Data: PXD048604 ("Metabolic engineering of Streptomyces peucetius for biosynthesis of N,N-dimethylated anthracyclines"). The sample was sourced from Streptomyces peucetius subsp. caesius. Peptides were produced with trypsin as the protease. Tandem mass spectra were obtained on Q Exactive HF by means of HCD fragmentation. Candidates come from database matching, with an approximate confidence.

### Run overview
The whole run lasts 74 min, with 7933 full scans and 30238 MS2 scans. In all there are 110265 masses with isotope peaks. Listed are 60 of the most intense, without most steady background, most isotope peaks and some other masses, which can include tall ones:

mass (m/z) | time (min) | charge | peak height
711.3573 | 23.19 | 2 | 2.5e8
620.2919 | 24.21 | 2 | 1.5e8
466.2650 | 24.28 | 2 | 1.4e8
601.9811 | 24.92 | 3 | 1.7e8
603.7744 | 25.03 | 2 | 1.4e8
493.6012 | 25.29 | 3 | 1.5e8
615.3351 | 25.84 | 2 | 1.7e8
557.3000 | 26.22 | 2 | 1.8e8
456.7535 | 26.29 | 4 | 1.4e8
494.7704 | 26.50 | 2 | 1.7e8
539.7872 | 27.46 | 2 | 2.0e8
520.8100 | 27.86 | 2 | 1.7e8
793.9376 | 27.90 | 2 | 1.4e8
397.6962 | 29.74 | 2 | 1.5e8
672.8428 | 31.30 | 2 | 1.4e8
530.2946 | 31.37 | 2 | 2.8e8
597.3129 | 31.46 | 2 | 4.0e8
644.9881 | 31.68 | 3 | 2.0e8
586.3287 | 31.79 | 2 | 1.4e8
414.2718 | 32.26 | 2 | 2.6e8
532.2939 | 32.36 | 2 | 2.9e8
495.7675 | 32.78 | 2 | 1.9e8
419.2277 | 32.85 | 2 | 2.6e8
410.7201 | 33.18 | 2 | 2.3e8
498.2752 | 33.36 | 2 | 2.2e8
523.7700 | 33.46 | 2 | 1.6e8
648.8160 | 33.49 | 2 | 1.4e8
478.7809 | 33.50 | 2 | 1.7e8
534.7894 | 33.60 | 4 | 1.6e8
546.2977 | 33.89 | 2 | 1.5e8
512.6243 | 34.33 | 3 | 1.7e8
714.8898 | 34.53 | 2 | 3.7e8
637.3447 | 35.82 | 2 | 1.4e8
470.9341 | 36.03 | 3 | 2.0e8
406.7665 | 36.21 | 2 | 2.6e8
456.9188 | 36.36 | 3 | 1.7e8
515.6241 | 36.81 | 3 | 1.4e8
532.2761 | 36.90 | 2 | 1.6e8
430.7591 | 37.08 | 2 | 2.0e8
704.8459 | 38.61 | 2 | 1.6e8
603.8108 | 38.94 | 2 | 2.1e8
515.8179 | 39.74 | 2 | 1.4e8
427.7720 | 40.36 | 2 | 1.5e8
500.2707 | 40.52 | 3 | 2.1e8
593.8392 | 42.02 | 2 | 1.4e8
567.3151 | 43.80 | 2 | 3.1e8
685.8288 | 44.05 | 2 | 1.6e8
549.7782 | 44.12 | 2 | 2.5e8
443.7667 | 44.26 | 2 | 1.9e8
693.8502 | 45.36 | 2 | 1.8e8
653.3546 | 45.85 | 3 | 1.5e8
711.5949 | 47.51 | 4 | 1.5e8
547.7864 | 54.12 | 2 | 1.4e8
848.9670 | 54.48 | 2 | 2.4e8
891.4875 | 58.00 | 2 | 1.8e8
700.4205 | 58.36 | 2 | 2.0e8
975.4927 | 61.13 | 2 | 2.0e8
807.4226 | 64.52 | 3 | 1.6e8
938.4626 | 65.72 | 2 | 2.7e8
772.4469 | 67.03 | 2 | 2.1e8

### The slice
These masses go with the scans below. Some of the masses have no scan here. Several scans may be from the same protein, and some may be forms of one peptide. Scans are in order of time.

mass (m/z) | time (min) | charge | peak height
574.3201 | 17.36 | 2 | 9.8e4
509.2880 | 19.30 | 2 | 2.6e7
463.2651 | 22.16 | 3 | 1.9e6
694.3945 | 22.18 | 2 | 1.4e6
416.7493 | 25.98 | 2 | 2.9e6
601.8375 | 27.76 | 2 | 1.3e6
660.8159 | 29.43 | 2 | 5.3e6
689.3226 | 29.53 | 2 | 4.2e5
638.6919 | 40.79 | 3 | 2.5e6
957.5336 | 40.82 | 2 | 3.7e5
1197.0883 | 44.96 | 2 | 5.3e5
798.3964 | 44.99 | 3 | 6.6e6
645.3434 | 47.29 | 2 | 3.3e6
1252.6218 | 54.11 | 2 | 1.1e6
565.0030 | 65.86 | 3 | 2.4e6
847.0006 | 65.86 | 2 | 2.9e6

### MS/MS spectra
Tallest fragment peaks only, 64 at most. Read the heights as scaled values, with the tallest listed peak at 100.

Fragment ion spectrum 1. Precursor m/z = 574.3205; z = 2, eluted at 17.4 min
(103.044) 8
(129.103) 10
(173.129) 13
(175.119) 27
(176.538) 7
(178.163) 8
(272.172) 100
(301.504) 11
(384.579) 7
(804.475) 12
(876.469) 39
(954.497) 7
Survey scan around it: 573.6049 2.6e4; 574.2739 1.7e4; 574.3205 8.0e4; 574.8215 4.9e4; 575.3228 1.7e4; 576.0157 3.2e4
Fragment matches: y1 +R at 175.119, y2 +P at 272.172, b8 at 876.469
Putative peptide: TAVHPVRDPR
Conf.: 60%

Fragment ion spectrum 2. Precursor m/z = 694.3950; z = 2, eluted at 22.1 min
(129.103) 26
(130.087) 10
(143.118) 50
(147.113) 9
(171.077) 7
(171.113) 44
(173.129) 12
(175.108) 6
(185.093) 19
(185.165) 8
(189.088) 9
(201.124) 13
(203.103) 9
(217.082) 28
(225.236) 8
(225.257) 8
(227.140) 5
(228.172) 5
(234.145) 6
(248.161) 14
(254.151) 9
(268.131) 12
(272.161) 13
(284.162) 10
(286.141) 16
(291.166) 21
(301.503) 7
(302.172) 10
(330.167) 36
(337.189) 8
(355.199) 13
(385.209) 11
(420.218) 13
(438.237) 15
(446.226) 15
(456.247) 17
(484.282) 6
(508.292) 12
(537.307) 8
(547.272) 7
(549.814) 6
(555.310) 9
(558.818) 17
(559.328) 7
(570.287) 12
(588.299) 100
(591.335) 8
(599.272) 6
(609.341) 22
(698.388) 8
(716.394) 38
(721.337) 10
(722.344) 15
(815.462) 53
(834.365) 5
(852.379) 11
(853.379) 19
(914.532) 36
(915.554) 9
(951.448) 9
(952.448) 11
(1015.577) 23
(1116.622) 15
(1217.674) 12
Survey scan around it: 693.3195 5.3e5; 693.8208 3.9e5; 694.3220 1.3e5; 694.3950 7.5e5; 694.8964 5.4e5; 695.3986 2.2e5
Fragment matches: y1 +K at 147.113, y2 +S at 234.145, y3 +G at 291.166, y6 +PAE at 588.299, y7 +K at 716.394, y8 +V at 815.462, y9 +V at 914.532, y10 +T at 1015.577, y10(2+) at 508.292, y11 +T at 1116.622, y11(2+) at 558.818, y12 +T at 1217.674, y12(2+) at 609.341, b2 +AV at 171.113, b3 +T at 272.161, y1-H2O at 129.103, y1-NH3 at 130.087, y6-H2O at 570.287, y7-H2O at 698.388, y11-H2O(2+) at 549.814, b3-H2O at 254.151, b4-H2O at 355.199, b5-H2O at 456.247, b6-H2O at 555.310, a2 at 143.118, internal VT-CO at 173.129, internal TT-CO at 175.108, internal TT-H2O at 185.093, internal VT at 201.124, internal TT at 203.103, internal VK at 228.172, internal VTT-H2O at 284.162, internal VTT at 302.172
Putative peptide: AVTTTVVKPAEGSK
Conf.: 99%

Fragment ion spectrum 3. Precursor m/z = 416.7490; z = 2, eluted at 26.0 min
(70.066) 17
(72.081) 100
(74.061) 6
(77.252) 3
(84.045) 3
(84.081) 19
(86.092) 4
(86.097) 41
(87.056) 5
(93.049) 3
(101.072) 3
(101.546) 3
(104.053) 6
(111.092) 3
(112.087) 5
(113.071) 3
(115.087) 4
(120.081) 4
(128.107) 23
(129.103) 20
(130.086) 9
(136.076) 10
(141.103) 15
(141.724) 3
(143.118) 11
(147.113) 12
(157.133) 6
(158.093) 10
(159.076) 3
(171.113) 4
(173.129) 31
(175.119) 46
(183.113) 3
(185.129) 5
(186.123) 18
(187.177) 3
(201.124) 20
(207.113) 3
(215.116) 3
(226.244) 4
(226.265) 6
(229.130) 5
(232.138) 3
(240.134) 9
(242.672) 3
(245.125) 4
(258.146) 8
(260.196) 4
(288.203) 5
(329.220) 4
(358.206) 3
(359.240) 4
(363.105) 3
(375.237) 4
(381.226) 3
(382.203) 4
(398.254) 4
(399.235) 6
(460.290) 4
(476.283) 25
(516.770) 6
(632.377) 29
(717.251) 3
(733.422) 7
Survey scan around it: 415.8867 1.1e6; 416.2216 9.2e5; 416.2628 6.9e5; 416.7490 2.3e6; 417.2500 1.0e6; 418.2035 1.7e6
Fragment matches: y1 +R at 175.119, y3 +LS at 375.237, y4 +T at 476.283, y6 +GV at 632.377, y7 +T at 733.422, b2 +VT at 201.124, b3 +G at 258.146, y1-NH3 at 158.093, y2-NH3 at 245.125, y3-NH3 at 358.206, b2-H2O at 183.113, b3-H2O at 240.134, a2 at 173.129, internal TG at 159.076, immonium V at 72.081, immonium T at 74.061, immonium L/I at 86.097, immonium R-NH3 at 112.087
Putative peptide: VTGVTLSR
Conf.: 99%

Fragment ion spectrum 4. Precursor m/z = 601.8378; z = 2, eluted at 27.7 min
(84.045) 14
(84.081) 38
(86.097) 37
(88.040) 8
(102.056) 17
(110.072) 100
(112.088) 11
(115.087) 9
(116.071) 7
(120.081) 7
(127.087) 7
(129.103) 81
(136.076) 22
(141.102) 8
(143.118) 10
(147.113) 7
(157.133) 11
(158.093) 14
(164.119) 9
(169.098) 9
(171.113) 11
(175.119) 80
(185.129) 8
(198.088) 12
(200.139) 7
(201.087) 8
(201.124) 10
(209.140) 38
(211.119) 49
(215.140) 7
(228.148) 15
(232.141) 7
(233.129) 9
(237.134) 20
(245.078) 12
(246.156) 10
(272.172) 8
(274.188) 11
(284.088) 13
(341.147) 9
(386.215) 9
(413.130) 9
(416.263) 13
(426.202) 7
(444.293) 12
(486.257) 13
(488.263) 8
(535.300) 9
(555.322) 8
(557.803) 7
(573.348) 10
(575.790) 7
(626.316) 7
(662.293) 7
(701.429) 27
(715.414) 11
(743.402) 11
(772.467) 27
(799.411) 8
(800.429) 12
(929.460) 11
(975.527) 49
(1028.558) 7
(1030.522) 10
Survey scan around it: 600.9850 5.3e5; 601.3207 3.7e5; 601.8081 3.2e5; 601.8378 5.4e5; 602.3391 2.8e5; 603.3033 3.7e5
Fragment matches: y1 +R at 175.119, y7 at 715.414, y9 +PY at 975.527, b2 +AR at 228.148, b4 +PY at 488.263, b8 at 800.429, b10 +VE at 1028.558, y1-NH3 at 158.093, y10-NH3(2+) at 557.803, b2-NH3 at 211.119, immonium E-H2O at 84.045, immonium L/I at 86.097, immonium E at 102.056, immonium R-NH3 at 112.088, immonium Y at 136.076
Putative peptide: ARPYLGAAVER
Conf.: 55%

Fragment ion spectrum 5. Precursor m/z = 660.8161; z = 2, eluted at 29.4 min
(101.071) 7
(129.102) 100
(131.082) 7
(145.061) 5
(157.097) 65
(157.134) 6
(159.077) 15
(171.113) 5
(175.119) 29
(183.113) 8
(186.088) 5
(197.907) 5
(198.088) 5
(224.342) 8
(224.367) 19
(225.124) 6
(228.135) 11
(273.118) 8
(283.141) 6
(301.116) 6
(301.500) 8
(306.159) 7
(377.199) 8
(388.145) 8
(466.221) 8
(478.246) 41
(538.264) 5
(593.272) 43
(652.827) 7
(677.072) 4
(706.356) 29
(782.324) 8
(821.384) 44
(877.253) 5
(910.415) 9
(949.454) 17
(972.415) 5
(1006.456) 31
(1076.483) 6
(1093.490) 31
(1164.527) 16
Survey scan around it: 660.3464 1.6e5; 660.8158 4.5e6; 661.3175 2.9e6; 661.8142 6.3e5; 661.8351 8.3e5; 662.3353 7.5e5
Fragment matches: y1 +R at 175.119, y2 +M at 306.159, y3 +A at 377.199, y4 +T at 478.246, y5 +D at 593.272, y6 +I at 706.356, y7 +D at 821.384, y9 +GQ at 1006.456, y10 +S at 1093.490, y11 +A at 1164.527, b2 +GV at 157.097, b3 +A at 228.135, y8-H2O(2+) at 466.221, a2 at 129.102, internal AS-CO at 131.082, internal SG at 145.061, internal AS at 159.077, internal VA at 171.113, internal GQ at 186.088, internal SGQ at 273.118, internal GQD at 301.116, internal SGQD at 388.145, immonium Q at 101.071
Putative peptide: GVASGQDIDTAMR
Conf.: 99%

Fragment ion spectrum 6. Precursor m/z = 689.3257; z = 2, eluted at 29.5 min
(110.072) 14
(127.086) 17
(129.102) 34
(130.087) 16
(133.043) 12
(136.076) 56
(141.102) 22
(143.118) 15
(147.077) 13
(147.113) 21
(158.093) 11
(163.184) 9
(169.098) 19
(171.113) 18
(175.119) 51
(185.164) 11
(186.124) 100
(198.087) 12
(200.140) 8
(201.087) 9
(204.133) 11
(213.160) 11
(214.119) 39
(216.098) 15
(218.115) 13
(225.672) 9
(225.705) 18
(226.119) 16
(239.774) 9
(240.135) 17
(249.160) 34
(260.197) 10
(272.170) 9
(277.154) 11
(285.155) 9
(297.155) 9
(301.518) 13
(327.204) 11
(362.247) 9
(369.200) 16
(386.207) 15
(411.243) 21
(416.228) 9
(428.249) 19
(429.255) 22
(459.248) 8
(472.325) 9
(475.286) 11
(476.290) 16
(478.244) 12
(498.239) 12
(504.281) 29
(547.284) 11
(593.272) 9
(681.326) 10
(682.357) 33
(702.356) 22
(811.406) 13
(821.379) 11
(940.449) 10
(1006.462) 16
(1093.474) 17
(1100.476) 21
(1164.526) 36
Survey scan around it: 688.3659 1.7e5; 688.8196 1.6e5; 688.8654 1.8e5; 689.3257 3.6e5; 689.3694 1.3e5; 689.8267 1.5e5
Against scan 5, the neutral mass is about 57.02 Da heavier. Recurring here: that scan's y1, y4, y5, y7, y9 and y11. Moved by the same mass: that scan's b2 to 214.119, b3 to 285.155.
Fragment matches: y1 +R at 175.119, y4 +TAM at 478.244, y5 +D at 593.272, y7 +DI at 821.379, y9 +GQ at 1006.462, y11 +AS at 1164.526, b2 +[Carbamidomethyl]-GV at 214.119, b3 +A at 285.155, y1-NH3 at 158.093, a2 at 186.124, internal ASG-H2O at 198.087, internal ASG at 216.098
Putative peptide: [Carbamidomethyl]-GVASGQDIDTAMR
Conf.: 65%

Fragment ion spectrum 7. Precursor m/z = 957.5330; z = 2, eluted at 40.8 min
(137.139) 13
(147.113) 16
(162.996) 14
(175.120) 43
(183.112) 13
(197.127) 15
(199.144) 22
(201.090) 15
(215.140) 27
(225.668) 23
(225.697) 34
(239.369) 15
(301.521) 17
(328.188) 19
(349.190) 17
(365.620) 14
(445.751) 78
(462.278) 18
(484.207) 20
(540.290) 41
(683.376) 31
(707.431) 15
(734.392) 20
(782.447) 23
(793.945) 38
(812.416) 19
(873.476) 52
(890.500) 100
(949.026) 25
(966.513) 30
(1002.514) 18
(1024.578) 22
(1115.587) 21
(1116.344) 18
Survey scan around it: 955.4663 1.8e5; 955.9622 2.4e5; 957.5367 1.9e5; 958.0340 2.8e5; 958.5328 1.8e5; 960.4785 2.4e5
Fragment matches: y1 +R at 175.120, y6 at 540.290, y9 +PPR at 890.500, y9(2+) at 445.751, y16(2+) at 793.945, b2 +VV at 199.144, b3 +E at 328.188, b7 at 683.376, b8 +V at 782.447, b10 +IE at 1024.578, y9-NH3 at 873.476, y10-NH3 at 1002.514, y11-NH3 at 1115.587, precursor-NH3(2+) at 949.026
Putative peptide: VVELGGQVIEPPRPGPGGR
Conf.: 90%

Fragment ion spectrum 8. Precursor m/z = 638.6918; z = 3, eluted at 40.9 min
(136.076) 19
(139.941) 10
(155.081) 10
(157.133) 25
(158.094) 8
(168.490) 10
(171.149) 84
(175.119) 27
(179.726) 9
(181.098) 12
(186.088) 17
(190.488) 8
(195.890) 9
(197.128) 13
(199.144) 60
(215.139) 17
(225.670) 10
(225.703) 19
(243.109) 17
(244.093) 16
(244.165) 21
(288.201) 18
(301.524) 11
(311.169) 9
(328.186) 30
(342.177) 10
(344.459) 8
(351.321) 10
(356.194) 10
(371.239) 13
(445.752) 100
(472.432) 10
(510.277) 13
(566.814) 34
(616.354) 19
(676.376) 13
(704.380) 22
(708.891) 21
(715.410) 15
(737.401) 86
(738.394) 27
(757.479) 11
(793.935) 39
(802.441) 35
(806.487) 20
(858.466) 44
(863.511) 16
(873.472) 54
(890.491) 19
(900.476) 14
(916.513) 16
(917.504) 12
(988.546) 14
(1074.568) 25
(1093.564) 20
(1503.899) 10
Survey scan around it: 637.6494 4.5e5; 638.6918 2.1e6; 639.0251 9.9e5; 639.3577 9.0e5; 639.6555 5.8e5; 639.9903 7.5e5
The same neutral mass as scan 7, in a different charge state and at about the same time. Recurring here: scan 7's b2, b3, y1, y9, y9(2+) and y16(2+).
Fragment matches: y1 +R at 175.119, y9 at 890.491, y9(2+) at 445.752, y10(2+) +E at 510.277, y11(2+) +I at 566.814, y12(2+) +V at 616.354, y14(2+) +GQ at 708.891, y15(2+) +G at 737.401, y16(2+) +L at 793.935, y17(2+) +E at 858.466, b2 +VV at 199.144, b3 +E at 328.186, y1-NH3 at 158.094, y9-NH3 at 873.472, a2 at 171.149, internal PG at 155.081, internal GQ at 186.088, internal GGQ at 243.109, internal GGQV at 342.177, internal LGGQ at 356.194
Putative peptide: VVELGGQVIEPPRPGPGGR
Conf.: 99%

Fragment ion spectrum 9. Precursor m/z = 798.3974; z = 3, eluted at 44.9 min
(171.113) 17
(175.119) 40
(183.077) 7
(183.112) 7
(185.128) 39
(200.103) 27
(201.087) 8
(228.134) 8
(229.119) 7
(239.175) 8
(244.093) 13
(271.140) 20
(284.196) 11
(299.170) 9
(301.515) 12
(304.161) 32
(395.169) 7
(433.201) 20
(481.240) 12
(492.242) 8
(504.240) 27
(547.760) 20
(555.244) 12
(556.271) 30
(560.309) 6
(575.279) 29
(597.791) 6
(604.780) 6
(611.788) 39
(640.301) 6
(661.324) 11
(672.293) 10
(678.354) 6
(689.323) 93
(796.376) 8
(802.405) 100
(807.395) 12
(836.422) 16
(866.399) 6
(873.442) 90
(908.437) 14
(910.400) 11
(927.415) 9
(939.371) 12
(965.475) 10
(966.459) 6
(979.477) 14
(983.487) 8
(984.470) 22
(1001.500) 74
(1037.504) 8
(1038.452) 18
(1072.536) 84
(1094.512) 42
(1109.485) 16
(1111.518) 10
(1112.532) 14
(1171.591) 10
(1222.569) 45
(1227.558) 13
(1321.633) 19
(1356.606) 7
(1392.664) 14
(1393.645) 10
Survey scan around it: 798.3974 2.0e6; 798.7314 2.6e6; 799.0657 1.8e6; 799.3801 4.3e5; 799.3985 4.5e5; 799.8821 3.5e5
Fragment matches: y1 +R at 175.119, y2 +E at 304.161, y3 +E at 433.201, y4 +A at 504.240, y5 +A at 575.279, y6 +N at 689.323, y7 +I at 802.405, y8 +A at 873.442, y9 +Q at 1001.500, y10 +A at 1072.536, y11 +V at 1171.591, b2 +IA at 185.128, b3 +V at 284.196, b6 +EQH at 678.354, b7 +E at 807.395, b8 +T at 908.437, b9 +A at 979.477, b10 +D at 1094.512, b10(2+) at 547.760, b11 +Q at 1222.569, b11(2+) at 611.788, b12 +V at 1321.633, b12(2+) at 661.324, b13 +A at 1392.664, b15(2+) +QA at 796.376, y6-NH3 at 672.293, y9-H2O at 983.487, y9-NH3 at 984.470, y9-H2O(2+) at 492.242, b9-H2O(2+) at 481.240, internal AE-H2O at 183.077, internal AQ at 200.103, internal AE at 201.087, internal QV at 228.134, internal VE at 229.119, internal DQ at 244.093, internal AQA at 271.140, internal QVA at 299.170, internal EQH at 395.169
Putative peptide: IAVEQHETADQVAQAINAAEER
Conf.: 99%
Probably mixed in: VAAEDFEFEGQSIR (2+), giving b2 at 171.113, y7 at 836.422, y9 at 1112.532, y10 at 1227.558, y11 at 1356.606

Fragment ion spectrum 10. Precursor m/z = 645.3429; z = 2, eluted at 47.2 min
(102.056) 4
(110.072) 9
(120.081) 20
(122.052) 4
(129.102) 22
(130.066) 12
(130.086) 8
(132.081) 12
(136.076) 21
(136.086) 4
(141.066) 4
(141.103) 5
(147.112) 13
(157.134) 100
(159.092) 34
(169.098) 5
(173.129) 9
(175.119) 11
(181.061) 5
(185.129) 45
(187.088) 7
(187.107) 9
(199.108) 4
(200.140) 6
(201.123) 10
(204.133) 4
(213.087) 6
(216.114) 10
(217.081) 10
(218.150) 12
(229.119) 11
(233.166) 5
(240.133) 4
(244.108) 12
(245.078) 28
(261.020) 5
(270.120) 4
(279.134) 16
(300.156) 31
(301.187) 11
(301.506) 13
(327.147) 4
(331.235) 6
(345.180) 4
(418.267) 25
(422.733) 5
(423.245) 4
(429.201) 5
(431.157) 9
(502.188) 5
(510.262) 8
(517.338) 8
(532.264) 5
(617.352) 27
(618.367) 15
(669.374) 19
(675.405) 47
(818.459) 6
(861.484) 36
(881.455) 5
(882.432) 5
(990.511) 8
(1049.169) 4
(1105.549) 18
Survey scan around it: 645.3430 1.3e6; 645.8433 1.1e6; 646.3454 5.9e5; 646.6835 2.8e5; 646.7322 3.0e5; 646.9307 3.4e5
Fragment matches: none made
Putative peptide: not identified

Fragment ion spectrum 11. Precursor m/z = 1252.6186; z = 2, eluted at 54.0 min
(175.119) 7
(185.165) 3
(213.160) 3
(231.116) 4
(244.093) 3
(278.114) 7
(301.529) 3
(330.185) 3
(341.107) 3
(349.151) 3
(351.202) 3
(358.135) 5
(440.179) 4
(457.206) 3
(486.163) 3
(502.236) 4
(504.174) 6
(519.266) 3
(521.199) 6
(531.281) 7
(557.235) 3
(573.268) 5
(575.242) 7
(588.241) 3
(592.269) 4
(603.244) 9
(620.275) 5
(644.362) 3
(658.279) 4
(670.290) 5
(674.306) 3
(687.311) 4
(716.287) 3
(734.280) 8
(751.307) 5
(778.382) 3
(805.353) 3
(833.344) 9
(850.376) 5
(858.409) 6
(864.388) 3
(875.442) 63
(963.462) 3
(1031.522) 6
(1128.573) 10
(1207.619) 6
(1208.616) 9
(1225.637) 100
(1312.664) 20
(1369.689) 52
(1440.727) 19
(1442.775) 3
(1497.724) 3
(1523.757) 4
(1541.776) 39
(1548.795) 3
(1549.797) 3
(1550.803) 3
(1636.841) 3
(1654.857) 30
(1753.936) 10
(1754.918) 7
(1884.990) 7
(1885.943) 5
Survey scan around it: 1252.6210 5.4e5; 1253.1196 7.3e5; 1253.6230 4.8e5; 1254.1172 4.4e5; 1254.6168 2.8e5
Fragment matches: y1 +R at 175.119, y4 +NMV at 519.266, y7 +GTT at 778.382, y8 +P at 875.442, y10 +GV at 1031.522, y11 +P at 1128.573, y12 +P at 1225.637, y13 +S at 1312.664, y14 +G at 1369.689, y15 +A at 1440.727, y16 +T at 1541.776, y17 +I at 1654.857, y18 +V at 1753.936, b2 +YN at 278.114, b3 +A at 349.151, b5 +GD at 521.199, b7 +VM at 751.307, b8 +V at 850.376, b9 +I at 963.462, y8-NH3 at 858.409, y12-H2O at 1207.619, y12-NH3 at 1208.616, y16-H2O at 1523.757, y17-H2O at 1636.841, b5-NH3 at 504.174, b6-NH3 at 603.244, b7-NH3 at 734.280, b8-NH3 at 833.344, internal VI-CO at 185.165, internal VI at 213.160, internal VM at 231.116, internal AGD at 244.093, internal VMV at 330.185, internal PPGV at 351.202, internal NAGD at 358.135
Putative peptide: YNAGDVMVITAGSPPGVPGTTNMVR
Conf.: 99%

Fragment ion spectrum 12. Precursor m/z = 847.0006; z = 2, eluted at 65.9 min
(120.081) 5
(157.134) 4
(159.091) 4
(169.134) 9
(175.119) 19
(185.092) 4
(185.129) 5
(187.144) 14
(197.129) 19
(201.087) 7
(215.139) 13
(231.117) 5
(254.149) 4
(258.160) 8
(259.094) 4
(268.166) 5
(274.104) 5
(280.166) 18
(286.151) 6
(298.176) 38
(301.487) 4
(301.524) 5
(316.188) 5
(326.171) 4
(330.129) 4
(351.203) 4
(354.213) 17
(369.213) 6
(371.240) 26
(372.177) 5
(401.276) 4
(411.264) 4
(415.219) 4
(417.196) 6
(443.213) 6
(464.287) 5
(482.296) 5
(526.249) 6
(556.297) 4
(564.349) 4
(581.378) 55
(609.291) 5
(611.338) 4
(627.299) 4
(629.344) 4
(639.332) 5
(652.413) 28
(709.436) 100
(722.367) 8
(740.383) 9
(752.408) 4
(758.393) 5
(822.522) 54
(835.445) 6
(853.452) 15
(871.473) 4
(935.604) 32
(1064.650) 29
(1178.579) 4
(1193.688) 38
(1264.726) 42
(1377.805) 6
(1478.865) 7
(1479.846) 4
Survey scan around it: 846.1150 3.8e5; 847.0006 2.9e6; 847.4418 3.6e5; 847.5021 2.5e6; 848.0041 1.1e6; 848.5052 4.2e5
Fragment matches: y1 +R at 175.119, y3 +PV at 371.240, y5 +PL at 581.378, y6 +A at 652.413, y7 +G at 709.436, y8 +L at 822.522, y9 +L at 935.604, y10 +E at 1064.650, y11 +E at 1193.688, y12 +A at 1264.726, y13 +L at 1377.805, y14 +T at 1478.865, b2 +LT at 215.139, b3 +T at 316.188, b6 +LAE at 629.344, b7 +E at 758.393, b8 +L at 871.473, y3-NH3 at 354.213, y5-NH3 at 564.349, b2-H2O at 197.129, b3-H2O at 298.176, b4-H2O at 411.264, b5-H2O at 482.296, b6-H2O at 611.338, b7-H2O at 740.383, a2 at 187.144, internal LA-CO at 157.134, internal LA at 185.129, internal AE at 201.087, internal EE at 259.094, internal AEE at 330.129, internal EEL at 372.177, internal TLAE at 415.219, internal LAEE at 443.213
Putative peptide: LTTLAEELLGAPLPVR
Conf.: 99%

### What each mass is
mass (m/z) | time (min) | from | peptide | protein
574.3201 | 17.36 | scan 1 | TAVHPVRDPR (uncertain) | Cyclopropane-fatty-acyl-phospholipid synthase family protein (A0ABY6I692), if the peptide is right
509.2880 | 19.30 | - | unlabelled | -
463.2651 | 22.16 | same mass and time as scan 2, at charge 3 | AVTTTVVKPAEGSK | -
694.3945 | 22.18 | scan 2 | AVTTTVVKPAEGSK | -
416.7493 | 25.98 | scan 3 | VTGVTLSR | Cyclopropane-fatty-acyl-phospholipid synthase family protein (A0ABY6I692)
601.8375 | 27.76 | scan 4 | ARPYLGAAVER (uncertain) | -
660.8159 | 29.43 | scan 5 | GVASGQDIDTAMR | -
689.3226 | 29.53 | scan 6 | [Carbamidomethyl]-GVASGQDIDTAMR (uncertain) | -
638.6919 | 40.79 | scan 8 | VVELGGQVIEPPRPGPGGR | -
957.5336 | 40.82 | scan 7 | VVELGGQVIEPPRPGPGGR | -
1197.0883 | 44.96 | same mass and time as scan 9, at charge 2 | IAVEQHETADQVAQAINAAEER | -
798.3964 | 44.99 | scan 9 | IAVEQHETADQVAQAINAAEER | -
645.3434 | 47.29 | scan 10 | unlabelled | -
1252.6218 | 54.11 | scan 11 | YNAGDVMVITAGSPPGVPGTTNMVR | -
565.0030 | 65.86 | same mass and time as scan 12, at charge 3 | LTTLAEELLGAPLPVR | Cyclopropane-fatty-acyl-phospholipid synthase family protein (A0ABY6I692)
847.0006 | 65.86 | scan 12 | LTTLAEELLGAPLPVR | Cyclopropane-fatty-acyl-phospholipid synthase family protein (A0ABY6I692)

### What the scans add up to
- Scans 3 and 12: 2 peptides of Cyclopropane-fatty-acyl-phospholipid synthase family protein (OGH68_14205, A0ABY6I692). These scans cover residues 8-23 and 223-230 of its 429 residues. Scan 1 may belong here too.